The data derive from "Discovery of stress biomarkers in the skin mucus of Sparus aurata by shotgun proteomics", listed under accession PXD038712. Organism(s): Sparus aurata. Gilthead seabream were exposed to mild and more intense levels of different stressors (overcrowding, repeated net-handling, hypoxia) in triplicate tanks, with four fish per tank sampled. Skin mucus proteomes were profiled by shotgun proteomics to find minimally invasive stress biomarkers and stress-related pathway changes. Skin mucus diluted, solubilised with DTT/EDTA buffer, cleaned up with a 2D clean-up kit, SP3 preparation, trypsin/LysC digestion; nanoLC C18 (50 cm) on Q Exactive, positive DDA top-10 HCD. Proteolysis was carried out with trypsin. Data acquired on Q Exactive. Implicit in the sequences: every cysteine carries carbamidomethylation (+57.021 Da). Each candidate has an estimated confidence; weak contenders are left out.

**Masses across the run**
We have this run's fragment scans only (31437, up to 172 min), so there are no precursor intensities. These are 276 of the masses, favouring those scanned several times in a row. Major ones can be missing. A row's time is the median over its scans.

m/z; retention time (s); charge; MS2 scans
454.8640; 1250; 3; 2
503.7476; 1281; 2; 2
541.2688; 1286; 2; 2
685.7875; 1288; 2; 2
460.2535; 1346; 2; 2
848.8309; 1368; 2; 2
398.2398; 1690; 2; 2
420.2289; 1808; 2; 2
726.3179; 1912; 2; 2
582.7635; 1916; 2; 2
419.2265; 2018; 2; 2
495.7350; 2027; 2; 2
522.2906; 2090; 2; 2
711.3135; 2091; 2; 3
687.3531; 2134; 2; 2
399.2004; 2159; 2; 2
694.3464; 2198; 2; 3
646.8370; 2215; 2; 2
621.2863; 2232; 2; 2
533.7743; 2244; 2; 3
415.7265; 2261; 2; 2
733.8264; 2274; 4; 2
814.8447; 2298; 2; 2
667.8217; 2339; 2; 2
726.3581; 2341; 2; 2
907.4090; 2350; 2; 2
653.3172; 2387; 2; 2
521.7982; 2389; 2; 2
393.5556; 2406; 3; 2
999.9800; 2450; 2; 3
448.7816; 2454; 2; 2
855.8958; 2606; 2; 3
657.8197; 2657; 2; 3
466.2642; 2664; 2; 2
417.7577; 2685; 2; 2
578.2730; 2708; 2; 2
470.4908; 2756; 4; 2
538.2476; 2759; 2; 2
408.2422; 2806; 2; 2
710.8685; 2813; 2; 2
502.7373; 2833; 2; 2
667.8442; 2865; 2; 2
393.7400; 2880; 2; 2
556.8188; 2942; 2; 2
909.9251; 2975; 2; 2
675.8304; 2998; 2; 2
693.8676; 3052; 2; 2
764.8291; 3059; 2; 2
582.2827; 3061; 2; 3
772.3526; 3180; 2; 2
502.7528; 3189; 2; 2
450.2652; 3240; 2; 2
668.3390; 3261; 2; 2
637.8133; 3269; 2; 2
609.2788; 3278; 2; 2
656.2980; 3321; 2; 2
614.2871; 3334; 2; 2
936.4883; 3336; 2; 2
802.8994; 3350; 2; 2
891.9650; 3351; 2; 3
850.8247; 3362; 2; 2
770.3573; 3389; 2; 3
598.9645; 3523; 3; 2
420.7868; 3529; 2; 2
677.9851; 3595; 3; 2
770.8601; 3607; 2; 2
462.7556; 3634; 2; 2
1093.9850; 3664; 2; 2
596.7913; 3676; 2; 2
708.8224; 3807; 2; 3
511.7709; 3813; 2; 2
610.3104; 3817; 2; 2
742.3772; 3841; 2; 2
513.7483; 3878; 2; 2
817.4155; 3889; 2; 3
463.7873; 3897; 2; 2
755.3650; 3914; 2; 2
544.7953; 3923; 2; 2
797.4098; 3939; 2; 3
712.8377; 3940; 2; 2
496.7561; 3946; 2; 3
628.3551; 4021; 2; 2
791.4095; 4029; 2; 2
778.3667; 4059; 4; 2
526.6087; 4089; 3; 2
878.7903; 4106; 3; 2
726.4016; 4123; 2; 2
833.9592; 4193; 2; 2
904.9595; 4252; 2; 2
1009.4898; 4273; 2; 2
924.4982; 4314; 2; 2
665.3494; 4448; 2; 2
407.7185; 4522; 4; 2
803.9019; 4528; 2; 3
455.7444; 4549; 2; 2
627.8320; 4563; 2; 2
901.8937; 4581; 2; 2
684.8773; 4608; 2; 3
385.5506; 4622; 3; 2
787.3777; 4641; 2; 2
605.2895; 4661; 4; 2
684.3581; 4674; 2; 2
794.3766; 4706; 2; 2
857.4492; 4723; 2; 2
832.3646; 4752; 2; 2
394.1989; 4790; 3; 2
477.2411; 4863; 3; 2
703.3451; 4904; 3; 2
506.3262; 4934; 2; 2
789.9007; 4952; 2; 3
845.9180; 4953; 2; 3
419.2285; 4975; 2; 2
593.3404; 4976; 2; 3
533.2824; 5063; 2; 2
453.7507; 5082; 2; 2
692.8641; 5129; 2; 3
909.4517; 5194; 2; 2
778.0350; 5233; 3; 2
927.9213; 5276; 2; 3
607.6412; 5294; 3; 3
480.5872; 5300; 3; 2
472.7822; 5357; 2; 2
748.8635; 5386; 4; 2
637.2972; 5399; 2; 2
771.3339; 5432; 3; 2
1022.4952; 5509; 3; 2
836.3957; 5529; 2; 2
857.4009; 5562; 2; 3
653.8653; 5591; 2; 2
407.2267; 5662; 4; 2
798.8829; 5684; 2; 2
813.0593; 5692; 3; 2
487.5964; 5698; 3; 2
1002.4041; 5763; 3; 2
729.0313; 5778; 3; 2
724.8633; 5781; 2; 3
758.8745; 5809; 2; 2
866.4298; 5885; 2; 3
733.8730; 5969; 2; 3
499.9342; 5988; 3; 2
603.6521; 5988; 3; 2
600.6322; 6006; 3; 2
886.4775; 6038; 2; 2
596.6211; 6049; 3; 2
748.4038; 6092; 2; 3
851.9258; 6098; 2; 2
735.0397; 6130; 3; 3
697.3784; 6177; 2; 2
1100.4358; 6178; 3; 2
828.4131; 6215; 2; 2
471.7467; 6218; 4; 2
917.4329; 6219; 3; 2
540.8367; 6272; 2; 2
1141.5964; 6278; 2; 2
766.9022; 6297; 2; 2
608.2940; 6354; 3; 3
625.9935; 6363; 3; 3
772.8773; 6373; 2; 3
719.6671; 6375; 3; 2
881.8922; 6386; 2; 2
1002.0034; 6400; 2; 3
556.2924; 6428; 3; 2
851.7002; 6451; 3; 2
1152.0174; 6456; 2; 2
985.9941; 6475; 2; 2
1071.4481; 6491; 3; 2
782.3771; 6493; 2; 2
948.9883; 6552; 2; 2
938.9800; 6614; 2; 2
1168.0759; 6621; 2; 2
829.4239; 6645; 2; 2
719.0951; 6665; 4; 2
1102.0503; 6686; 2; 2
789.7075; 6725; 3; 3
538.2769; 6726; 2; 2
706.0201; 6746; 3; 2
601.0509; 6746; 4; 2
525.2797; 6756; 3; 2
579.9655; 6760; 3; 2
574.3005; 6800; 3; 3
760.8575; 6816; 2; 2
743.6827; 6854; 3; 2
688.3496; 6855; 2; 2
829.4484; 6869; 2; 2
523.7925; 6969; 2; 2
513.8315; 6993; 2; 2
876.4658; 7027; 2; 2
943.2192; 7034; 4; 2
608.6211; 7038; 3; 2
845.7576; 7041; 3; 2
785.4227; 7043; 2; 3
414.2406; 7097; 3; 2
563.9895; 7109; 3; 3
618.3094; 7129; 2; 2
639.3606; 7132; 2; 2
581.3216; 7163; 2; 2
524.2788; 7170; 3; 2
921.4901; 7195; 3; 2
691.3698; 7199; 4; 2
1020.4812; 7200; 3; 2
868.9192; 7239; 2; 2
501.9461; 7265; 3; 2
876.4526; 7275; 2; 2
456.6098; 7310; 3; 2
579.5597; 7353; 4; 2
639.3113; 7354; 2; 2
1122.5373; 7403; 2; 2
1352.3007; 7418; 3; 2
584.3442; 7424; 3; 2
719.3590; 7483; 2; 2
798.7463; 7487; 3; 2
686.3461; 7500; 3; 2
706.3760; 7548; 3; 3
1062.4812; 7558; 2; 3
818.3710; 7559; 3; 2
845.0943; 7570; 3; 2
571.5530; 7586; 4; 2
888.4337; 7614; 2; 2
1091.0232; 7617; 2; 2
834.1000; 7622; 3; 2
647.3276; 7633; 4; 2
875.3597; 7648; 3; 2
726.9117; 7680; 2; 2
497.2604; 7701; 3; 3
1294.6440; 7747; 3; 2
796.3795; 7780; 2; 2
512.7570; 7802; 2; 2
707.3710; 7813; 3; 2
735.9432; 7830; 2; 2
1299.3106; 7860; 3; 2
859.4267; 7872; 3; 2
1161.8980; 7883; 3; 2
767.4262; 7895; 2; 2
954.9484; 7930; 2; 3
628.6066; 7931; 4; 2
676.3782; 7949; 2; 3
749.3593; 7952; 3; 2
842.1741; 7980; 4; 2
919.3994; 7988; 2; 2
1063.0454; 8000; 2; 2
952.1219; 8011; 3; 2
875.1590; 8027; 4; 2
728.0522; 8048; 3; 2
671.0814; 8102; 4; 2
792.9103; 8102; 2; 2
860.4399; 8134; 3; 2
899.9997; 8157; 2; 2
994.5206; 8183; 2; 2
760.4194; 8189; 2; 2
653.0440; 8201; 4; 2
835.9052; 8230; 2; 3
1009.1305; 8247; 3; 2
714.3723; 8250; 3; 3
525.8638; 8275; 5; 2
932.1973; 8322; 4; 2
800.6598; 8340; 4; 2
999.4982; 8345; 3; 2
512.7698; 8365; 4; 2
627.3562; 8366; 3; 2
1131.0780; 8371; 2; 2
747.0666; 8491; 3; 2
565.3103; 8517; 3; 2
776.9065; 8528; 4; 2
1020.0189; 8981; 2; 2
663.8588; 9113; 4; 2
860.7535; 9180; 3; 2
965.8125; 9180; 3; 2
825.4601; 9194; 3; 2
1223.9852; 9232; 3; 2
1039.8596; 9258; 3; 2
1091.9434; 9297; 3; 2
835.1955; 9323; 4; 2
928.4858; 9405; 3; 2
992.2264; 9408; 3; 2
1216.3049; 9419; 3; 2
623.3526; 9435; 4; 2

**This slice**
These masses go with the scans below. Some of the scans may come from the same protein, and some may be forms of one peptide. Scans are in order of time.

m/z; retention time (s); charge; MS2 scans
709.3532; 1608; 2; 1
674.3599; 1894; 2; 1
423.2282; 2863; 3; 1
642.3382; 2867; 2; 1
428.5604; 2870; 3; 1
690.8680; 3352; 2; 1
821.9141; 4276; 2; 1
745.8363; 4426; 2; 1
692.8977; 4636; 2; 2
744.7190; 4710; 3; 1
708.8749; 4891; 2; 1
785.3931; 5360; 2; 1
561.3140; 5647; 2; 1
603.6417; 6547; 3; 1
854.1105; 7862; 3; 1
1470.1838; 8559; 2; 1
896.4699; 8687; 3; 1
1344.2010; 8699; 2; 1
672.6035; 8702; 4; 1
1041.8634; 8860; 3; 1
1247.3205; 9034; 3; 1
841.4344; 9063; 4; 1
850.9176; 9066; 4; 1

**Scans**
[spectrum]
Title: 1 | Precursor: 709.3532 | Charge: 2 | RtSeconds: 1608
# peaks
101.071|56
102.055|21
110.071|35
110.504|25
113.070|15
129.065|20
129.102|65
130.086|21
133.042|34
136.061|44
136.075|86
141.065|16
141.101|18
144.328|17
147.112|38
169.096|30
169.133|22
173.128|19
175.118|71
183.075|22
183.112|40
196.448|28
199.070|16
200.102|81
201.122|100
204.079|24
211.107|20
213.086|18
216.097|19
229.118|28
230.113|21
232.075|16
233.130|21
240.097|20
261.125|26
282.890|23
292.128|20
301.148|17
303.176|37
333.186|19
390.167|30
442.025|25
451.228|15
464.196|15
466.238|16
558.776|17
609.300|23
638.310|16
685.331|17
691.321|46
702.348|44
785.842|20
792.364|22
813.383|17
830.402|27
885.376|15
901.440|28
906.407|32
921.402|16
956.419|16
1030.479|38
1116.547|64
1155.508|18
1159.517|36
Annotated peaks:
m/z 101.07: Q immonium
m/z 129.10: y1-H2O
m/z 130.09: y1-NH3
m/z 147.11: y1
m/z 183.08: b2-NH3
m/z 200.10: b2
m/z 301.15: b3
m/z 558.78: y11 2+
m/z 609.30: y12 2+
m/z 638.31: internal PLNTPD
m/z 691.32: y7
m/z 792.36: y8
m/z 906.41: y9
m/z 1116.55: y11
Peptide call: AQTPLNTPDGSSTK as its M+1 isotope (90%)
Source protein: [histone H3]-lysine(36) N-trimethyltransferase (setd2, A0A671WTW3)

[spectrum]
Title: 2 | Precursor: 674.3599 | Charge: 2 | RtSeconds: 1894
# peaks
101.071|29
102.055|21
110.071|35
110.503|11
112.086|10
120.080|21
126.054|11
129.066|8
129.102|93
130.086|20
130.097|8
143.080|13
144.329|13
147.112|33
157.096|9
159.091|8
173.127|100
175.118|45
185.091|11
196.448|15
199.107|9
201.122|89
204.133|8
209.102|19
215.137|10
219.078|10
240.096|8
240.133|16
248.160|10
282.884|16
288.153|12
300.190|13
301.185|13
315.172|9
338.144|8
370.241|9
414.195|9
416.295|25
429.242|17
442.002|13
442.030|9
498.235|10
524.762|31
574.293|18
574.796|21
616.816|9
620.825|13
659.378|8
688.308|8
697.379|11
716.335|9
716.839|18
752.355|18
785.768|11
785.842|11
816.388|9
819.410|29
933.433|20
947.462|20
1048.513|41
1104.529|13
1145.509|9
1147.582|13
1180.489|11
Annotated peaks:
m/z 101.07: Q immonium
m/z 112.09: R-NH3 immonium
m/z 129.10: y1-H2O
m/z 130.09: y1-NH3
m/z 147.11: y1
m/z 173.13: a2
m/z 201.12: b2
m/z 300.19: b3
m/z 416.30: y3
m/z 524.76: y8 2+
m/z 574.29: y9 2+
m/z 574.80: y9 2+ isotope
m/z 659.38: y5
m/z 819.41: y6
m/z 947.46: y7
m/z 1048.51: y8
m/z 1147.58: y9
Peptide call: SLVTQCQDLRK (90%)
Source protein: Rac/Cdc42 guanine nucleotide exchange factor 6 (ARHGEF6, A0A671UXJ8)

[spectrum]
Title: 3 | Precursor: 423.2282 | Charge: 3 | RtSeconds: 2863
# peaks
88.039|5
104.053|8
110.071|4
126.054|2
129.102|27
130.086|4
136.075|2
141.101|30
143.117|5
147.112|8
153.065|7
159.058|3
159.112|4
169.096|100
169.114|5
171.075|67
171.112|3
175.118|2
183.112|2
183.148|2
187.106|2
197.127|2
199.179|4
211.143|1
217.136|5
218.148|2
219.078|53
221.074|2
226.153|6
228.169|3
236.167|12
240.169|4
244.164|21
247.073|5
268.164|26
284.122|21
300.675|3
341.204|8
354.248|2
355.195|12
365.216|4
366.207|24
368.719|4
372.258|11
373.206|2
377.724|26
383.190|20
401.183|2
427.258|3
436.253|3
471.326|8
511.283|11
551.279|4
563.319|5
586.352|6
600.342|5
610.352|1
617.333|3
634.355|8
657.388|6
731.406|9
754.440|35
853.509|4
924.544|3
Annotated peaks:
m/z 88.04: a1
m/z 104.05: M immonium
m/z 129.10: y1-H2O
m/z 130.09: y1-NH3
m/z 147.11: y1
m/z 219.08: a2
m/z 226.15: y2-H2O
m/z 236.17: y4 2+
m/z 244.16: y2
m/z 247.07: b2
m/z 268.16: internal PAV
m/z 284.12: internal PAD
m/z 341.20: y10 3+
m/z 354.25: y3-H2O
m/z 365.22: internal PAVP
m/z 368.72: y7-H2O 2+
m/z 372.26: y3
m/z 377.72: y7 2+
m/z 383.19: internal VPAD
m/z 427.26: y8 2+
m/z 436.25: internal PAVPA
m/z 471.33: y4
m/z 511.28: internal PADVK
m/z 551.28: internal PAVPAD
m/z 586.35: y5
m/z 657.39: y6
m/z 754.44: y7
m/z 853.51: y8
m/z 924.54: y9
Peptide call: DMPAVPADVKPK (99%)
Source protein: Calpastatin (cast, A0A671UB68)

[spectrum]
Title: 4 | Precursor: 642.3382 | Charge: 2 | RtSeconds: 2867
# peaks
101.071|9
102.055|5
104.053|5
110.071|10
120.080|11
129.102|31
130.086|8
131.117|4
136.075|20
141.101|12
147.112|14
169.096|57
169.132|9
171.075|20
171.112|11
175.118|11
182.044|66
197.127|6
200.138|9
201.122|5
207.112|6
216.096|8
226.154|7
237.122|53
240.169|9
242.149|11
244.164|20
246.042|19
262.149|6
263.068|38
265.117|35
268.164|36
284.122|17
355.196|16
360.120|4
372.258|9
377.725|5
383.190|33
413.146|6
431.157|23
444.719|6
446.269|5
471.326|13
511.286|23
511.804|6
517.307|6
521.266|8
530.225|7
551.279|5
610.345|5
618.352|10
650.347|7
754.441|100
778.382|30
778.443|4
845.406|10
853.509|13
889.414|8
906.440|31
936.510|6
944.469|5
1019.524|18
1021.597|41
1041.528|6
Relative to scan 3, the neutral mass is about 16.00 Da heavier. Shared peaks include that scan's y1, y2, y3, y4, y7, y7 2+ and y8. Shifted by that mass: that scan's b2 to 263.07.
Annotated peaks:
m/z 104.05: M immonium
m/z 129.10: y1-H2O
m/z 130.09: y1-NH3
m/z 147.11: y1
m/z 226.15: y2-H2O
m/z 244.16: y2
m/z 263.07: b2
m/z 268.16: internal PAV
m/z 284.12: internal PAD
m/z 360.12: b3
m/z 372.26: y3
m/z 377.73: y7 2+
m/z 383.19: internal VPAD
m/z 413.15: b4-H2O
m/z 431.16: b4
m/z 471.33: y4
m/z 511.29: internal PADVK
m/z 530.23: b5
m/z 551.28: internal PAVPAD
m/z 754.44: y7
m/z 853.51: y8
m/z 1021.60: y10
Peptide call: DM(ox)PAVPADVKPK (99%)
Source protein: Calpastatin (cast, A0A671UB68)

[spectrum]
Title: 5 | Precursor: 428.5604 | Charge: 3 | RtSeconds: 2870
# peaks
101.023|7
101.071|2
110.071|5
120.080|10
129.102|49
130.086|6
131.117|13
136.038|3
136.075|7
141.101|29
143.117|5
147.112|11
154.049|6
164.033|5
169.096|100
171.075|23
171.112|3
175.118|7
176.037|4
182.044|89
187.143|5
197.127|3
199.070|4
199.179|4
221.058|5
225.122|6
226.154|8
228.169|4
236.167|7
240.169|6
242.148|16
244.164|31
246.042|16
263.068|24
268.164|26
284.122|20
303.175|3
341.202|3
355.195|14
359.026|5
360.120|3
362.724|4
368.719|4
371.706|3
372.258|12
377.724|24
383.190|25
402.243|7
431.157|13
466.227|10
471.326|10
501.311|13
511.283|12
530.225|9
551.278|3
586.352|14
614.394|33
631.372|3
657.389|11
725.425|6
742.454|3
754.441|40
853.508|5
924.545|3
The same neutral mass as scan 4, in a different charge state and at about the same time. The peaks in common include scan 4's b5, y1, y2, y3, y4, y7, y7 2+ and y8.
Annotated peaks:
m/z 129.10: y1-H2O
m/z 130.09: y1-NH3
m/z 147.11: y1
m/z 199.07: b2-CH4SO
m/z 226.15: y2-H2O
m/z 236.17: y4 2+
m/z 244.16: y2
m/z 263.07: b2
m/z 268.16: internal PAV
m/z 284.12: internal PAD
m/z 341.20: y10 3+
m/z 360.12: b3
m/z 368.72: y7-H2O 2+
m/z 372.26: y3
m/z 377.72: y7 2+
m/z 383.19: internal VPAD
m/z 431.16: b4
m/z 466.23: b5-CH4SO
m/z 471.33: y4
m/z 511.28: internal PADVK
m/z 530.23: b5
m/z 551.28: internal PAVPAD
m/z 586.35: y5
m/z 657.39: y6
m/z 754.44: y7
m/z 853.51: y8
m/z 924.55: y9
Peptide call: DM(ox)PAVPADVKPK (99%)
Source protein: Calpastatin (cast, A0A671UB68)

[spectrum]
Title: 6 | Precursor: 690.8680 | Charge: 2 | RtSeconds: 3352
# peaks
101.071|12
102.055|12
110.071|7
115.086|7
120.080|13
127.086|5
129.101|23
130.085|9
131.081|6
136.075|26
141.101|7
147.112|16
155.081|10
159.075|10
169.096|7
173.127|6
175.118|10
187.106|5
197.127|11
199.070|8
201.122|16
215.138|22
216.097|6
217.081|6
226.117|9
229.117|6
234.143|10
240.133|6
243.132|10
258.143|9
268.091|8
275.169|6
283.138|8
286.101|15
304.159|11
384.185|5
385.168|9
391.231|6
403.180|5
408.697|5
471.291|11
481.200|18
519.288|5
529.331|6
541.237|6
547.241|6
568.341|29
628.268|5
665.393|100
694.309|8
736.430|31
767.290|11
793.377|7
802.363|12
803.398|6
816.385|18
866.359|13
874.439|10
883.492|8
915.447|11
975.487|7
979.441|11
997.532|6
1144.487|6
Annotated peaks:
m/z 101.07: Q immonium
m/z 120.08: F immonium
m/z 129.10: y1-H2O
m/z 130.09: y1-NH3
m/z 131.08: a2
m/z 147.11: y1
m/z 159.08: b2
m/z 216.10: b3
m/z 226.12: internal AGP
m/z 258.14: y2-NH3
m/z 275.17: y2
m/z 283.14: internal PAN
m/z 384.19: b5
m/z 391.23: internal PPPV
m/z 471.29: y4
m/z 481.20: b6-NH3
m/z 519.29: internal PPPVQ
m/z 568.34: y5
m/z 628.27: b7-NH3
m/z 665.39: y6
m/z 736.43: y7
m/z 883.49: y8
m/z 997.53: y9
Peptide call: SAGPANFAPPPVQK (99%)
Source protein: Calpastatin (cast, A0A671UB68)

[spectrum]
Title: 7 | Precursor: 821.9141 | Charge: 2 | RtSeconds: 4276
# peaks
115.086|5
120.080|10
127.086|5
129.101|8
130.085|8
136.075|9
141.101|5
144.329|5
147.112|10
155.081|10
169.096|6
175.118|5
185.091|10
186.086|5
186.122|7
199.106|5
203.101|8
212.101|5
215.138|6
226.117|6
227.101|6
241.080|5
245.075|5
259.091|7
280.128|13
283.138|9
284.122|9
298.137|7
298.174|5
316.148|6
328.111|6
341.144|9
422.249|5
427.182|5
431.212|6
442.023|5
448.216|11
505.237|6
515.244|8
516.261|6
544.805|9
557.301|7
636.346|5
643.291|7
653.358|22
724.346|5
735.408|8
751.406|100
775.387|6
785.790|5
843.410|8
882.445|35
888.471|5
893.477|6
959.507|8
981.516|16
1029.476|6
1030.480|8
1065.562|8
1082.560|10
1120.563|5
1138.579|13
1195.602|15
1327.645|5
Annotated peaks:
m/z 120.08: F immonium
m/z 169.10: b2-NH3
m/z 186.12: b2
m/z 280.13: y2
m/z 422.25: b4
m/z 448.22: y4
m/z 505.24: y5
m/z 636.35: b6
m/z 735.41: b7
m/z 893.48: b9
m/z 1120.56: b12-H2O
m/z 1138.58: b12
m/z 1195.60: b13
Peptide call: KGHVDVVSASSAGPANF (98%)
Source protein: Calpastatin (cast, A0A671UB68)

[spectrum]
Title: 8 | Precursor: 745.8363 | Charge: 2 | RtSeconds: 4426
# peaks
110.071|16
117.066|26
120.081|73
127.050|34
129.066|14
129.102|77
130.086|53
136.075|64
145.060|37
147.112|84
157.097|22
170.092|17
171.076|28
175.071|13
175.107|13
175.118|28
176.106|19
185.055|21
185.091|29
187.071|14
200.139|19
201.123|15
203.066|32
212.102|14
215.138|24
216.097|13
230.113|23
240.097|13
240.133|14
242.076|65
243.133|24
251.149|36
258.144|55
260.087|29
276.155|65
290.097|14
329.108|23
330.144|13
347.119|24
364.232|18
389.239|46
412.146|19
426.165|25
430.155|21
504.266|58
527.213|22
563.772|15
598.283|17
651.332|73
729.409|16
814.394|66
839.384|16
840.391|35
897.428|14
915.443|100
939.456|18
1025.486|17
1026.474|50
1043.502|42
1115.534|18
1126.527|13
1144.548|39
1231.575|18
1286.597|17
Annotated peaks:
m/z 117.07: a2
m/z 120.08: F immonium
m/z 127.05: b2-H2O
m/z 129.10: y1-H2O
m/z 130.09: y1-NH3
m/z 136.08: Y immonium
m/z 145.06: b2
m/z 147.11: y1
m/z 175.07: internal SD-CO
m/z 185.06: internal SD-H2O
m/z 203.07: internal SD
m/z 212.10: internal TQ-H2O
m/z 215.14: internal IE-CO
m/z 230.11: internal TQ
m/z 242.08: b3-H2O
m/z 243.13: internal IE
m/z 258.14: y2-H2O
m/z 260.09: b3
m/z 276.16: y2
m/z 290.10: internal SDS
m/z 329.11: b4-H2O
m/z 347.12: b4
m/z 389.24: y3
m/z 426.17: internal YFD
m/z 430.16: b5-H2O
m/z 504.27: y4
m/z 527.21: internal TYFD
m/z 563.77: y9-H2O 2+
m/z 651.33: y5
m/z 814.39: y6
m/z 897.43: y7-H2O
m/z 915.44: y7
m/z 1025.49: y8-H2O
m/z 1026.47: y8-NH3
m/z 1043.50: y8
m/z 1126.53: y9-H2O
m/z 1144.55: y9
m/z 1231.58: y10
Peptide call: GSDSTQTYFDIEK (99%)
Source protein: ATP synthase peripheral stalk subunit F6, mitochondrial (LOC115587996, A0A671TLB0)

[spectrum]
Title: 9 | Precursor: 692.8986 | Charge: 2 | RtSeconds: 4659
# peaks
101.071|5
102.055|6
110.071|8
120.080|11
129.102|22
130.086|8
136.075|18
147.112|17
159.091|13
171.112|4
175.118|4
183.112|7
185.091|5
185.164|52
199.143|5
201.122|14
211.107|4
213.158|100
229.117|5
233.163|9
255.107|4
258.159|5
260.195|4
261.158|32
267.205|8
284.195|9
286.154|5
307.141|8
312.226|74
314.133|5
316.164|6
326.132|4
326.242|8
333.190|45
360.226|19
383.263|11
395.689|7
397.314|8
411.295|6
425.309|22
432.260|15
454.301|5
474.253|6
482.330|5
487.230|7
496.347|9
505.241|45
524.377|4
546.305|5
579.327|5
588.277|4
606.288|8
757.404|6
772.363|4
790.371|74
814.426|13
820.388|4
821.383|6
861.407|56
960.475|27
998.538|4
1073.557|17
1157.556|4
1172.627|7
Annotated peaks:
m/z 129.10: y1-H2O
m/z 130.09: y1-NH3
m/z 147.11: y1
m/z 171.11: internal VA
m/z 185.09: internal PS
m/z 185.16: a2
m/z 199.14: internal VV
m/z 213.16: b2
m/z 284.20: internal LVA
m/z 307.14: y2
m/z 312.23: b3
m/z 383.26: internal VLVA
m/z 395.69: y7 2+
m/z 397.31: a4
m/z 411.30: internal VVLV
m/z 425.31: b4
m/z 487.23: y4-H2O
m/z 505.24: y4
m/z 524.38: b5
m/z 588.28: y5-H2O
m/z 606.29: y5
m/z 772.36: y7-H2O
m/z 790.37: y7
m/z 861.41: y8
m/z 960.48: y9
m/z 1073.56: y10
m/z 1172.63: y11
Peptide call: LVVLVAPSTPTCK (99%)
Source protein: Ig-like domain-containing protein (LOC115579705, A0A671WV35)

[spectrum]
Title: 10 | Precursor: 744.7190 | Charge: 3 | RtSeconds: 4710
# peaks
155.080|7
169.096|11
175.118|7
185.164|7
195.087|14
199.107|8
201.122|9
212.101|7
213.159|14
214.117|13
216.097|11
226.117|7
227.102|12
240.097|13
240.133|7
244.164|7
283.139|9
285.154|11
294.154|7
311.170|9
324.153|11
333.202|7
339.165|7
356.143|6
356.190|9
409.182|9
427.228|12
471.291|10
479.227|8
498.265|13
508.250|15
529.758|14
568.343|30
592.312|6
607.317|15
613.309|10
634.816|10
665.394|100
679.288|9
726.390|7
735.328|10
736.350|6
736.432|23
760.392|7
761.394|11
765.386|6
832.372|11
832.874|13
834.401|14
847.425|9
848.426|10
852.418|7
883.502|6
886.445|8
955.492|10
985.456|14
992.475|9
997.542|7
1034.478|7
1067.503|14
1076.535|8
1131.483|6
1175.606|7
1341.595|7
Relative to scan 6, the neutral mass is about 851.41 Da heavier. Recurring here: that scan's y4, y5, y6, y7, y8 and y9. Moved by the same mass: scan 6's b3 to 1067.50 (b12 here).
Annotated peaks:
m/z 155.08: internal GP
m/z 169.10: internal PA
m/z 195.09: b2
m/z 216.10: internal SAG
m/z 226.12: internal AGP
m/z 283.14: internal PAN
m/z 294.15: b3
m/z 333.20: y6 2+
m/z 409.18: b4
m/z 471.29: y4
m/z 508.25: b5
m/z 568.34: y5
m/z 607.32: b6
m/z 665.39: y6
m/z 736.43: y7
m/z 765.39: b8
m/z 834.40: b9-H2O
m/z 852.42: b9
m/z 883.50: y8
m/z 992.48: b11-H2O
m/z 997.54: y9
m/z 1067.50: b12
Peptide call: GHVDVVSASSAGPANFAPPPVQK (99%)
Source protein: Calpastatin (cast, A0A671UB68)

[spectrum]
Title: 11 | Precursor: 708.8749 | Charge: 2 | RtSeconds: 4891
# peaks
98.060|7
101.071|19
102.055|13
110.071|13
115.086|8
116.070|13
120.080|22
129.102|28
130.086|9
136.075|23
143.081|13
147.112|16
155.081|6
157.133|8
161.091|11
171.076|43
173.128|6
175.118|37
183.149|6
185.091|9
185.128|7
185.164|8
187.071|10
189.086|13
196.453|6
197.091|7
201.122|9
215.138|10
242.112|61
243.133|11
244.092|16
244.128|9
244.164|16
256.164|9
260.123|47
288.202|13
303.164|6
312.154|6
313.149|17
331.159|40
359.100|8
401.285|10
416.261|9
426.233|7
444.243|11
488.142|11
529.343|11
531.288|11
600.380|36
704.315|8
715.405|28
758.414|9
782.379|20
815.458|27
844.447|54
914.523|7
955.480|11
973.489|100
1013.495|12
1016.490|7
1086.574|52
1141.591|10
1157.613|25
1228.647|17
Annotated peaks:
m/z 101.07: Q immonium
m/z 102.06: E immonium
m/z 115.09: internal AA-CO
m/z 143.08: internal AA
m/z 157.13: internal AL-CO
m/z 161.09: a2
m/z 171.08: b2-H2O
m/z 175.12: y1
m/z 185.13: internal AL
m/z 187.07: internal DA
m/z 189.09: b2
m/z 215.14: internal LE-CO
m/z 242.11: b3-H2O
m/z 243.13: internal LE
m/z 244.13: internal TAA
m/z 256.16: internal AAL
m/z 260.12: b3
m/z 288.20: y2
m/z 303.16: a4
m/z 313.15: b4-H2O
m/z 331.16: b4
m/z 401.29: y3
m/z 426.23: b5-H2O
m/z 444.24: b5
m/z 529.34: y4
m/z 600.38: y5
m/z 715.41: y6
m/z 844.45: y7
m/z 955.48: y8-H2O
m/z 973.49: y8
m/z 1086.57: y9
m/z 1157.61: y10
m/z 1228.65: y11
Peptide call: STAALEEDAQILR (90%)
Source protein: Rac/Cdc42 guanine nucleotide exchange factor 6 (ARHGEF6, A0A671UXJ8)

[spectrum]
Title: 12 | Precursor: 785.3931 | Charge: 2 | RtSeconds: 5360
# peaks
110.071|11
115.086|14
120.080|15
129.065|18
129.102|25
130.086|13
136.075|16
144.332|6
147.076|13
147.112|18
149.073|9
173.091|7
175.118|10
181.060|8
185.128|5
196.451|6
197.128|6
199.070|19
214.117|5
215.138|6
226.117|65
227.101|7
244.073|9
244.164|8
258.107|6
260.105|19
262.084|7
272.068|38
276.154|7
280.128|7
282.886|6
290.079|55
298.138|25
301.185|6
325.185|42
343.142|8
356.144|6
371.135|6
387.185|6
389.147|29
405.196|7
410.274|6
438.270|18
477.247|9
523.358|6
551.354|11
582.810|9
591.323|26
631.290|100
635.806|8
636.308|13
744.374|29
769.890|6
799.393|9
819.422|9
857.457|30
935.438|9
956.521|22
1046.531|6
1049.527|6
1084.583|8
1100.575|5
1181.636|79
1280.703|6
Annotated peaks:
m/z 129.10: y1-H2O
m/z 130.09: y1-NH3
m/z 147.11: y1
m/z 197.13: internal VP
m/z 226.12: internal PQ
m/z 227.10: internal PE
m/z 260.11: internal CV
m/z 262.08: a2
m/z 272.07: b2-H2O
m/z 276.15: y2
m/z 290.08: b2
m/z 325.19: internal VPQ
m/z 356.14: internal PEE
m/z 371.14: b3-H2O
m/z 387.19: y3-H2O
m/z 389.15: b3
m/z 405.20: y3
m/z 438.27: internal PQVL
m/z 551.35: internal PQVLL
m/z 582.81: y10-NH3 2+
m/z 591.32: y10 2+
m/z 631.29: y5
m/z 744.37: y6
m/z 857.46: y7
m/z 956.52: y8
m/z 1084.58: y9
m/z 1181.64: y10
m/z 1280.70: y11
Peptide call: ECVPQVLLPEEEK (99%)
Source protein: Rac/Cdc42 guanine nucleotide exchange factor 6 (ARHGEF6, A0A671UXJ8)

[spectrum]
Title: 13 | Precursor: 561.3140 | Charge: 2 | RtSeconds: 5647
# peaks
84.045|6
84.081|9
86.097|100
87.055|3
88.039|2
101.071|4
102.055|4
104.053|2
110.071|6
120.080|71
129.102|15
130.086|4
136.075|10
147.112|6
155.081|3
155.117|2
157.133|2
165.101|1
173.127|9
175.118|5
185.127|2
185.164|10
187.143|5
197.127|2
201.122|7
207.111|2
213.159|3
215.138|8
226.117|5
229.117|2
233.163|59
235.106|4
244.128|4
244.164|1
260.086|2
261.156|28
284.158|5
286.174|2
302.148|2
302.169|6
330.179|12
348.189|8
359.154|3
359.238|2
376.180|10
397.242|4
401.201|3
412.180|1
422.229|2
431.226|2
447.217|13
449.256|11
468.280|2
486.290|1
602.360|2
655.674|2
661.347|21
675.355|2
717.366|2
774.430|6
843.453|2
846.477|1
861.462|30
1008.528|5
Annotated peaks:
m/z 84.08: K-NH3 immonium
m/z 86.10: L/I immonium
m/z 87.06: N immonium
m/z 88.04: D immonium
m/z 120.08: F immonium
m/z 129.10: y1-H2O
m/z 130.09: y1-NH3
m/z 147.11: y1
m/z 157.13: internal LA-CO
m/z 173.13: internal SI-CO
m/z 185.13: internal LA
m/z 187.14: internal IT-CO
m/z 197.13: internal IT-H2O
m/z 201.12: internal SI
m/z 207.11: internal FS-CO
m/z 215.14: internal IT
m/z 233.16: a2
m/z 235.11: internal FS
m/z 244.13: y2-NH3
m/z 261.16: b2
m/z 284.16: internal SIT-H2O
m/z 286.17: internal TLA
m/z 302.17: internal SIT
m/z 330.18: b3-H2O
m/z 348.19: b3
m/z 359.15: y3-NH3
m/z 376.18: y3
m/z 401.20: internal TLAD
m/z 422.23: y8-H2O 2+
m/z 447.22: y4
m/z 661.35: y6
m/z 774.43: y7
m/z 843.45: b8-H2O
m/z 861.46: b8
m/z 1008.53: y9
Peptide call: LFSITLADNK (99%)
Source protein: Ig-like domain-containing protein (LOC115579705, A0A671WV35)

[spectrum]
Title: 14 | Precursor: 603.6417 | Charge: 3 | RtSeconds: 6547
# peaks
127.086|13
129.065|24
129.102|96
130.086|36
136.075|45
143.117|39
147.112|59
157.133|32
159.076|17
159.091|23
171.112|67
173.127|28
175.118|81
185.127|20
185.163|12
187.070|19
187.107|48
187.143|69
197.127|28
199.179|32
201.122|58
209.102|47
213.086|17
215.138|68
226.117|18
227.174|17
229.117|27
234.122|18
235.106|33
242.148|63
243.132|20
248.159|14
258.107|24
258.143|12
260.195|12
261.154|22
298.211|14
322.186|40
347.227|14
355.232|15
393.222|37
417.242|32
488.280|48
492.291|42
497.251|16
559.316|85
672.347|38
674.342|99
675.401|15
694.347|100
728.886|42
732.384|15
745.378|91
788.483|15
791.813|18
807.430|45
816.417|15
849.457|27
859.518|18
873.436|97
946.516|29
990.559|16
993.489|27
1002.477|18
Annotated peaks:
m/z 175.12: y1
m/z 209.10: b2
m/z 258.11: internal EGA
m/z 258.14: internal AVS
m/z 322.19: b3
m/z 393.22: b4
m/z 417.24: y3
m/z 488.28: y4
m/z 492.29: b5
m/z 497.25: b10 2+
m/z 559.32: y5
m/z 674.34: y6
m/z 694.35: b7
m/z 745.38: y7
m/z 807.43: b8
m/z 816.42: y8
m/z 873.44: y9
m/z 993.49: b10
m/z 1002.48: y10
Peptide call: AHLAVSDLEGAADAAIER (99%)
Source protein: Vacuolar protein sorting-associated protein 16 homolog (VPS16, A0A671YX13)

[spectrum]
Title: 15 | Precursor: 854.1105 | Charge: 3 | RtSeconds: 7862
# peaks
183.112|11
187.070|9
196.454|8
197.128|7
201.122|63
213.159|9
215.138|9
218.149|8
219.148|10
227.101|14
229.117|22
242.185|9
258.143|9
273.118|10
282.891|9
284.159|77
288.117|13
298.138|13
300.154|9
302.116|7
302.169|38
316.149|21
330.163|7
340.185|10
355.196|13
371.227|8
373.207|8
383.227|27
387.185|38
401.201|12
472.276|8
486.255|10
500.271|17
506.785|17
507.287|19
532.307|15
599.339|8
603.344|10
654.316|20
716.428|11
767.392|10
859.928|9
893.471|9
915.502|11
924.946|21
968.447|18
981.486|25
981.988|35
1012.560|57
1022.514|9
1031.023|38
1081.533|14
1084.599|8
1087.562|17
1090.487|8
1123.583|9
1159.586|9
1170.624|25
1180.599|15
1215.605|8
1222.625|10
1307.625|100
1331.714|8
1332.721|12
Annotated peaks:
m/z 183.11: b2-H2O
m/z 201.12: b2
m/z 242.19: y2-H2O
m/z 258.14: y5-NH3 2+
m/z 273.12: internal SQG
m/z 288.12: internal TDA
m/z 298.14: b3-H2O
m/z 300.15: internal DAI
m/z 316.15: b3
m/z 387.19: b4
m/z 401.20: internal TDAI
m/z 472.28: a5
m/z 500.27: b5
m/z 532.31: y5
m/z 599.34: b6
m/z 603.34: y6
m/z 716.43: y7
m/z 924.95: y17 2+
m/z 981.49: y18 2+
m/z 981.99: y18 2+ isotope
m/z 1022.51: y19-NH3 2+
m/z 1031.02: y19 2+
m/z 1087.56: y20 2+
m/z 1180.60: y22 2+
Peptide call: VTDAIVLMDREQGGVEMLASQGIK (90%)
Source protein: Uridine 5'-monophosphate synthase (UMPS, A0A671V2M7)

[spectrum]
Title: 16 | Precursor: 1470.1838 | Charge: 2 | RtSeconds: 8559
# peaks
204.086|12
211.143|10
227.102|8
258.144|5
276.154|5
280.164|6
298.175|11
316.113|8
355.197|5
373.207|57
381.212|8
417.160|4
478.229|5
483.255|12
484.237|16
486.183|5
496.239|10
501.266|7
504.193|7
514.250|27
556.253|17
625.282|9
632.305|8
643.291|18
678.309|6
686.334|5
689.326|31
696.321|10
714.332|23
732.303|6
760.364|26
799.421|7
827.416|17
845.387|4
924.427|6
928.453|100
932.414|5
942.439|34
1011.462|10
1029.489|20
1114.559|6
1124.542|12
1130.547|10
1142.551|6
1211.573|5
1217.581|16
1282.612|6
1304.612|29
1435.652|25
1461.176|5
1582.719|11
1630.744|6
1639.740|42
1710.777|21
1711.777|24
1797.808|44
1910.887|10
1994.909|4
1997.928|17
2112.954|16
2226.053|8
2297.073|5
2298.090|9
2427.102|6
Annotated peaks:
m/z 211.14: b2
m/z 227.10: internal PE
m/z 258.14: y2-H2O
m/z 276.15: y2
m/z 280.16: b3-H2O
m/z 298.18: b3
m/z 316.11: internal DEA
m/z 355.20: y3-H2O
m/z 373.21: y3
m/z 381.21: b4-H2O
m/z 417.16: internal TDEA
m/z 483.26: y4-H2O
m/z 484.24: y4-NH3
m/z 496.24: b5-H2O
m/z 501.27: y4
m/z 514.25: b5
m/z 556.25: internal PAAGMQ
m/z 625.28: b6-H2O
m/z 632.31: y5
m/z 643.29: b6
m/z 686.33: a7
m/z 689.33: y6
m/z 696.32: b7-H2O
m/z 714.33: b7
m/z 760.36: y7
m/z 799.42: a8
m/z 827.42: b8
m/z 924.43: b9-H2O
m/z 928.45: y9
m/z 942.44: b9
m/z 1011.46: b10-H2O
m/z 1114.56: a11
m/z 1124.54: b11-H2O
m/z 1130.55: y11
m/z 1142.55: b11
m/z 1211.57: b12-H2O
m/z 1217.58: y12
m/z 1282.61: b13-H2O
m/z 1304.61: y13
m/z 1435.65: y14
m/z 1461.18: parent-H2O 2+
m/z 1582.72: y15
m/z 1639.74: y16
m/z 1710.78: y17
m/z 1711.78: y17 isotope
m/z 1797.81: y18
m/z 1997.93: y20
m/z 2112.95: y21
m/z 2226.05: y22
m/z 2297.07: y23
m/z 2298.09: y23 isotope
Peptide call: PLSTDEALDSLSAGFMSSTTPAAGMQPEK (98%)
Source protein: Calpastatin (cast, A0A671UB68)

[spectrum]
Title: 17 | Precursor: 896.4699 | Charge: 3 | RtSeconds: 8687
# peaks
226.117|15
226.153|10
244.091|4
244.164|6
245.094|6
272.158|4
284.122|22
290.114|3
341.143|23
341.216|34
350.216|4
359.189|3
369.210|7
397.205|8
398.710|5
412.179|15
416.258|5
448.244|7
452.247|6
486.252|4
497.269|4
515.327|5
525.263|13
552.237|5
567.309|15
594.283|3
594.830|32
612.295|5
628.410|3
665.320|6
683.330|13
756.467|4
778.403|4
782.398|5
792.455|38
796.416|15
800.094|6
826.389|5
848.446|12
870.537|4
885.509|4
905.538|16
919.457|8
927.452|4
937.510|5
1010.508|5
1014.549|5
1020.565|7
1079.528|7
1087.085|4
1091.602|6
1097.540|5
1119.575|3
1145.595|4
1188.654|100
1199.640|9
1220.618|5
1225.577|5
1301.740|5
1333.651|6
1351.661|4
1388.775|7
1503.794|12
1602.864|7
Annotated peaks:
m/z 226.12: internal PQ
m/z 226.15: y2-H2O
m/z 244.09: internal QD
m/z 244.16: y2
m/z 272.16: internal ALS
m/z 284.12: internal PAD
m/z 290.11: b3
m/z 341.14: internal PQD
m/z 341.22: y3
m/z 369.21: internal SLPA
m/z 397.21: internal LPAD
m/z 412.18: internal PQDA
m/z 452.25: y4-H2O
m/z 525.26: internal PQDAL
m/z 567.31: y5
m/z 594.83: y11 2+
m/z 612.30: internal PQDALS
m/z 792.46: y7
m/z 800.09: y23 3+
m/z 905.54: y8
m/z 937.51: y18 2+
m/z 1020.57: y9
m/z 1087.09: y21 2+
m/z 1091.60: y10
m/z 1188.65: y11
m/z 1199.64: y23 2+
m/z 1301.74: y12
m/z 1388.78: y13
m/z 1503.79: y14
m/z 1602.86: y15
Peptide call: SAMPQDALSALVDSLPADIPKPEPPK (99%)
Source protein: Calpastatin (cast, A0A671UB68)
Likely co-fragmented peptide: YGMQLAGYQNQVGMMEEQLVQLR/3 at m/z 896.10, with y3 416.26, y4 515.33, y5 628.41, y6 756.47, y7 885.51, y8 1014.55, y9 1145.60, y11 1333.65

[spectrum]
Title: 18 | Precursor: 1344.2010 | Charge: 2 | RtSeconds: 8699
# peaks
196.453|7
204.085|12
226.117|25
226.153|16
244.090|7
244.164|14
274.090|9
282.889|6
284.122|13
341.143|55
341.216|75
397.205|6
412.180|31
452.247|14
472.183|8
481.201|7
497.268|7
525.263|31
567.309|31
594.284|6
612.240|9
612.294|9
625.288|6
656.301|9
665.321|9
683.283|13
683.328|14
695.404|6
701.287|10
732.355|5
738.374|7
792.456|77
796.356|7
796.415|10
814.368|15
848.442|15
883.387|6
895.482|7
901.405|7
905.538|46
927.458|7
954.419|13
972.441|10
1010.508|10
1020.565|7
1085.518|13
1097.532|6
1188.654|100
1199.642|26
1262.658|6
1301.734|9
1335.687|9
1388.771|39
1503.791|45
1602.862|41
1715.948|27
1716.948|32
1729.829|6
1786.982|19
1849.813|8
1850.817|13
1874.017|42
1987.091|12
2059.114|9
The same neutral mass as scan 17, at another charge and at about the same time. The peaks in common include scan 17's y8, y9, y11, y12, y13, y14, y15 and y23 2+.
Annotated peaks:
m/z 226.12: internal PQ
m/z 226.15: y2-H2O
m/z 244.09: internal QD
m/z 244.16: y2
m/z 284.12: internal PAD
m/z 341.14: internal PQD
m/z 341.22: y3
m/z 397.21: internal LPAD
m/z 412.18: internal PQDA
m/z 452.25: y4-H2O
m/z 472.18: internal MPQD
m/z 525.26: internal PQDAL
m/z 567.31: y5
m/z 612.24: b6-H2O
m/z 612.29: internal PQDALS
m/z 683.28: b7-H2O
m/z 695.40: y6
m/z 701.29: b7
m/z 792.46: y7
m/z 796.36: b8-H2O
m/z 814.37: b8
m/z 883.39: b9-H2O
m/z 901.41: b9
m/z 905.54: y8
m/z 954.42: b10-H2O
m/z 972.44: b10
m/z 1020.57: y9
m/z 1085.52: b11
m/z 1188.65: y11
m/z 1199.64: y23 2+
m/z 1301.73: y12
m/z 1335.69: parent-NH3 2+
m/z 1388.77: y13
m/z 1503.79: y14
m/z 1602.86: y15
m/z 1715.95: y16
m/z 1716.95: y16 isotope
m/z 1786.98: y17
m/z 1874.02: y18
m/z 1987.09: y19
Peptide call: SAMPQDALSALVDSLPADIPKPEPPK (99%)
Source protein: Calpastatin (cast, A0A671UB68)

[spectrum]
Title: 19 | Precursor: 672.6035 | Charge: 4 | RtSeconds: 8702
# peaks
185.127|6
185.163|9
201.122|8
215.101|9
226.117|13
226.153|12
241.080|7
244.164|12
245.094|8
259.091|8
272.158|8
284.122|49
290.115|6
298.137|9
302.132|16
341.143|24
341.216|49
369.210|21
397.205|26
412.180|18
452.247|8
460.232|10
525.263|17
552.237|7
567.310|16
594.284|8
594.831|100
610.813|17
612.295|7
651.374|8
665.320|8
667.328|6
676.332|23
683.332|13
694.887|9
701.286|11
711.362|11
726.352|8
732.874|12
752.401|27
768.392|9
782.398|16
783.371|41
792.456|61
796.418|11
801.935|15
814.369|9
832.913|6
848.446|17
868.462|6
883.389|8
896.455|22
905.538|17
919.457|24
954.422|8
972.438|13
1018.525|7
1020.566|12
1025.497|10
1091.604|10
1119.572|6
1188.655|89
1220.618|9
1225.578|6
The same neutral mass as scan 18, in a different charge state and at about the same time. The peaks in common include scan 18's b10, y2, y3, y5, y7, y8, y9 and y11.
Annotated peaks:
m/z 185.13: internal AL
m/z 201.12: internal LS
m/z 215.10: internal VD
m/z 226.12: internal PQ
m/z 226.15: y2-H2O
m/z 244.16: y2
m/z 272.16: internal ALS
m/z 284.12: internal PAD
m/z 290.12: b3
m/z 302.13: internal VDS
m/z 341.14: internal PQD
m/z 341.22: y3
m/z 369.21: internal SLPA
m/z 397.21: internal LPAD
m/z 412.18: internal PQDA
m/z 452.25: y4-H2O
m/z 525.26: internal PQDAL
m/z 567.31: y5
m/z 594.83: y11 2+
m/z 612.30: internal PQDALS
m/z 651.37: y12 2+
m/z 694.89: y13 2+
m/z 701.29: b7
m/z 752.40: y14 2+
m/z 792.46: y7
m/z 801.94: y15 2+
m/z 814.37: b8
m/z 883.39: b9-H2O
m/z 905.54: y8
m/z 954.42: b10-H2O
m/z 972.44: b10
m/z 1020.57: y9
m/z 1091.60: y10
m/z 1188.66: y11
Peptide call: SAMPQDALSALVDSLPADIPKPEPPK (99%)
Source protein: Calpastatin (cast, A0A671UB68)
Likely co-fragmented peptide: VIHDNFGIEEALMTTVHAYTATQK/4 at m/z 673.09, with y6 711.36, b6 726.35, y7 782.40, b7 783.37, b8 896.46, y8 919.46, y9 1018.53, b9 1025.50, y10 1119.57, y11 1220.62, b11 1225.58

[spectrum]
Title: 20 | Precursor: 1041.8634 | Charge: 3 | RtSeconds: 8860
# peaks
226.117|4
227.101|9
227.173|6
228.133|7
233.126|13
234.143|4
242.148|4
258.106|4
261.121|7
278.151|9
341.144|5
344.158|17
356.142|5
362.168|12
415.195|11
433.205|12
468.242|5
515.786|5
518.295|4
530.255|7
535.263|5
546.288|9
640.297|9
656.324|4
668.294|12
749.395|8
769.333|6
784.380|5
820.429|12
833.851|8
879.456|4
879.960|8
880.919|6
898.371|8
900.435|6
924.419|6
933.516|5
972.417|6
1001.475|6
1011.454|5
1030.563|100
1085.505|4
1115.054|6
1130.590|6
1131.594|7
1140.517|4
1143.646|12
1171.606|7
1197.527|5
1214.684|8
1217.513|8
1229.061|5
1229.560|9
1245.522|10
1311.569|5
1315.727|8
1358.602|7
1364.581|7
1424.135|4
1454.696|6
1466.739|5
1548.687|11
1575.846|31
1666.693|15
Annotated peaks:
m/z 228.13: b2
m/z 344.16: internal PYT-H2O
m/z 362.17: internal PYT
m/z 433.21: internal PYTA
m/z 515.79: y9 2+
m/z 535.26: y4
m/z 546.29: internal PYTAL
m/z 656.32: b6
m/z 749.40: y6
m/z 784.38: b7
m/z 820.43: y7
m/z 933.52: y8
m/z 1030.56: y9
m/z 1143.65: y10
m/z 1214.68: y11
m/z 1315.73: y12
m/z 1548.69: b14
m/z 1575.85: y14
Peptide call: VQEEGLQFDSVCGVPYTALPLATIICSR (90%)
Source protein: Uridine 5'-monophosphate synthase (UMPS, A0A671V2M7)

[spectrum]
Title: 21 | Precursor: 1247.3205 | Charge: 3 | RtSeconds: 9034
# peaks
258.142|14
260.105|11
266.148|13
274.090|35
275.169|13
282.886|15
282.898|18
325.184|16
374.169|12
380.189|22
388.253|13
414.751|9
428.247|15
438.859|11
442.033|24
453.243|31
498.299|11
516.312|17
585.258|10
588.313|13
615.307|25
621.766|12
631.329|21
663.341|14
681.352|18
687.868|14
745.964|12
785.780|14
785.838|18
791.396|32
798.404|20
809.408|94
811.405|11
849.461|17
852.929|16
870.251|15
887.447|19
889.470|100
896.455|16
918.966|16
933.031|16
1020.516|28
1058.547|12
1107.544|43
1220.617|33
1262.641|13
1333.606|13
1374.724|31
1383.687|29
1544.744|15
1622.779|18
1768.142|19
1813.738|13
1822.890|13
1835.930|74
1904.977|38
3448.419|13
Annotated peaks:
m/z 258.14: y2-NH3
m/z 260.11: internal MQ
m/z 275.17: y2
m/z 325.18: internal PVQ
m/z 374.17: internal PFE
m/z 380.19: b3
m/z 388.25: y3
m/z 453.24: internal PVQQ
m/z 498.30: y4-H2O
m/z 516.31: y4
m/z 615.31: internal PFEQI
m/z 631.33: b12 2+
m/z 663.34: b6-H2O
m/z 681.35: b6
m/z 687.87: b13 2+
m/z 791.40: b7-H2O
m/z 809.41: b7
m/z 811.41: y13-H2O 2+
m/z 852.93: b16 2+
m/z 887.45: b17-H2O 2+
m/z 889.47: y7
m/z 896.46: b17 2+
m/z 1020.52: y8
m/z 1058.55: b10-H2O
m/z 1107.54: y9
m/z 1220.62: y10
m/z 1374.72: b13
m/z 1383.69: y11
m/z 1622.78: y13-NH3
m/z 1835.93: y15
m/z 1904.98: b18
Peptide call: EHLTSLQPGLNAIMQASLPVQQYLSMPFEQIQK (90%)
Source protein: THO complex 5 (THOC5, A0A671W2X4)

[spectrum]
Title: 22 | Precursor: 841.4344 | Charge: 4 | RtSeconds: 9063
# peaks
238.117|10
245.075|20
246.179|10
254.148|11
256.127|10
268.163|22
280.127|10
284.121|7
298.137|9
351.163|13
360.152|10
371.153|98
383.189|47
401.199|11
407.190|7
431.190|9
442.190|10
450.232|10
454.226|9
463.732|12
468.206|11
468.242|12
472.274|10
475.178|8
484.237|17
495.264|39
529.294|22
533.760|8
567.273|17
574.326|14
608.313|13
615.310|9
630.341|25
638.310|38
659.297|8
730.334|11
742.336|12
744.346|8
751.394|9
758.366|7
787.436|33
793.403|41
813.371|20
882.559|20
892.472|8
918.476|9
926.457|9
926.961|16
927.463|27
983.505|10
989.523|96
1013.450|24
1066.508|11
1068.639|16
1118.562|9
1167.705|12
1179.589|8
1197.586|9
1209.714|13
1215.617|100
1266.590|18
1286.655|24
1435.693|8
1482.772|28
Annotated peaks:
m/z 238.12: internal PSA-H2O
m/z 246.18: y2
m/z 256.13: internal PSA
m/z 268.16: internal PAV
m/z 280.13: b3-H2O
m/z 284.12: internal ADP
m/z 298.14: b3
m/z 351.16: b4-H2O
m/z 360.15: internal DPF
m/z 371.15: internal PSAD
m/z 383.19: internal PAVD
m/z 431.19: internal PFDA
m/z 450.23: b5-H2O
m/z 468.21: internal PSADP
m/z 468.24: b5
m/z 472.27: y4
m/z 475.18: internal DPFD
m/z 495.26: y9 2+
m/z 529.29: y5
m/z 567.27: internal PSADPV
m/z 608.31: y11 2+
m/z 615.31: internal PFDALA
m/z 630.34: y6
m/z 793.40: y7
m/z 892.47: y8
m/z 926.96: y18 2+
m/z 927.46: y18 2+ isotope
m/z 983.51: y19 2+
m/z 989.52: y9
m/z 1013.45: b10
m/z 1118.56: y10
m/z 1215.62: y11
m/z 1266.59: b13-H2O
m/z 1286.66: y12
m/z 1482.77: y14
Peptide call: EAPAVDPFDALASILPSADPVAPEPVYTGPEVK (99%)
Source protein: Calpastatin (cast, A0A671UB68)

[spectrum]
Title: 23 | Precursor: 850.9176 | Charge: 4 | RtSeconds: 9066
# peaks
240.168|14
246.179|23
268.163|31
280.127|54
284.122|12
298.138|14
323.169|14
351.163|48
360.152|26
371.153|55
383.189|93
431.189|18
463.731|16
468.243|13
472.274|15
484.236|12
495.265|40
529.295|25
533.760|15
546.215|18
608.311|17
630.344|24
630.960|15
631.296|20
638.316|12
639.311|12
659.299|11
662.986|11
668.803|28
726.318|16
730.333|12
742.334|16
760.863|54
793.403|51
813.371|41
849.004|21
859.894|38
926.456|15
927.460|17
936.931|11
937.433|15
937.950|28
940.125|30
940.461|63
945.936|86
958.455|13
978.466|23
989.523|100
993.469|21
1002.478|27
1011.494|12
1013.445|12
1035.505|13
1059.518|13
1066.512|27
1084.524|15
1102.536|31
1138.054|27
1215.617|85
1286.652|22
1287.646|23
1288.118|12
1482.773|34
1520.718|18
Relative to scan 22, the neutral mass is about 37.93 Da heavier. Recurring here: that scan's y6, y7, y9, y9 2+, y11, y11 2+, y12 and y14. Moved by the same mass, divided by the ion's charge: that scan's y18 2+ to 945.94, y19 2+ to 1002.48.
Annotated peaks:
m/z 246.18: y2
m/z 268.16: internal PAV
m/z 280.13: b3-H2O
m/z 284.12: internal GPE
m/z 298.14: b3
m/z 351.16: b4-H2O
m/z 360.15: internal DPF
m/z 383.19: internal PAVD
m/z 431.19: internal PFDA
m/z 468.24: b5
m/z 472.27: y4
m/z 495.27: y9 2+
m/z 529.30: y5
m/z 608.31: y11 2+
m/z 630.34: y6
m/z 793.40: y7
m/z 936.93: y18-H2O 2+
m/z 937.43: y18-H2O 2+ isotope
m/z 945.94: y18 2+
m/z 989.52: y9
m/z 993.47: y19-H2O 2+
m/z 1002.48: y19 2+
m/z 1013.45: b10
m/z 1102.54: y21 2+
m/z 1138.05: y22 2+
m/z 1215.62: y11
m/z 1286.65: y12
m/z 1287.65: y12 isotope
m/z 1482.77: y14
Peptide call: EAPAVDPFDALASILPSADPVAPEPVYTGPEVK plus a calcium ion in place of two protons (+37.947 Da), site not determined (90%)
Source protein: Calpastatin (cast, A0A671UB68)

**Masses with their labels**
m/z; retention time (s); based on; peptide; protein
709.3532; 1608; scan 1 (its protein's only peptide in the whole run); AQTPLNTPDGSSTK as its M+1 isotope; setd2 (rests on one peptide)
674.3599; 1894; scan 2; SLVTQCQDLRK; ARHGEF6
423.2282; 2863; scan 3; DMPAVPADVKPK; cast
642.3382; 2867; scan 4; DM(ox)PAVPADVKPK; cast
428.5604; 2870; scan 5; DM(ox)PAVPADVKPK; cast
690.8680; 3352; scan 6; SAGPANFAPPPVQK; cast
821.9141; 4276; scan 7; KGHVDVVSASSAGPANF; cast
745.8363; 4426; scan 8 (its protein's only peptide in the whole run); GSDSTQTYFDIEK; ATP synthase peripheral stalk subunit F6, mitochondrial (A0A671TLB0) (rests on one peptide)
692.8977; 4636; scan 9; LVVLVAPSTPTCK; Ig-like domain-containing protein (A0A671WV35)
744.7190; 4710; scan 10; GHVDVVSASSAGPANFAPPPVQK; cast
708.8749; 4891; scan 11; STAALEEDAQILR; ARHGEF6
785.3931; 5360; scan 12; ECVPQVLLPEEEK; ARHGEF6
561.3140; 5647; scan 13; LFSITLADNK; Ig-like domain-containing protein (A0A671WV35)
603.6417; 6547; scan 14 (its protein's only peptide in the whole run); AHLAVSDLEGAADAAIER; VPS16 (rests on one peptide)
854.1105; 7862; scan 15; VTDAIVLMDREQGGVEMLASQGIK; UMPS
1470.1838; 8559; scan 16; PLSTDEALDSLSAGFMSSTTPAAGMQPEK; cast
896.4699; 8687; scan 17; SAMPQDALSALVDSLPADIPKPEPPK; cast
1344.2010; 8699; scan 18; SAMPQDALSALVDSLPADIPKPEPPK; cast
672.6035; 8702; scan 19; SAMPQDALSALVDSLPADIPKPEPPK; cast
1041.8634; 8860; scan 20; VQEEGLQFDSVCGVPYTALPLATIICSR; UMPS
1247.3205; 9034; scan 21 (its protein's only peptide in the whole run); EHLTSLQPGLNAIMQASLPVQQYLSMPFEQIQK; THOC5 (rests on one peptide)
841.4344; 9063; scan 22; EAPAVDPFDALASILPSADPVAPEPVYTGPEVK; cast
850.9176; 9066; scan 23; EAPAVDPFDALASILPSADPVAPEPVYTGPEVK with a calcium ion in place of two protons (+37.947 Da); the site is not settled; cast

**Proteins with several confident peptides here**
- Scans 2, 11 and 12: 3 peptides of Rac/Cdc42 guanine nucleotide exchange factor 6 (ARHGEF6, A0A671UXJ8). These scans cover residues 374-384, 616-628 and 654-666 of its 741 residues.
- Scans 3, 4, 5, 6, 7, 10, 16, 17, 18, 19, 22 and 23: 7 peptides of Calpastatin (cast, A0A671UB68). These scans cover residues 197-229, 256-267, 272-324 and 360-385 of its 1045 residues.
- Scans 9 and 13: 2 peptides of Ig-like domain-containing protein (LOC115579705, A0A671WV35). These scans cover residues 115-124 and 146-158 of its 425 residues.
- Scans 15 and 20: 2 peptides of Uridine 5'-monophosphate synthase (UMPS, A0A671V2M7). These scans cover residues 59-86 and 144-167 of its 491 residues.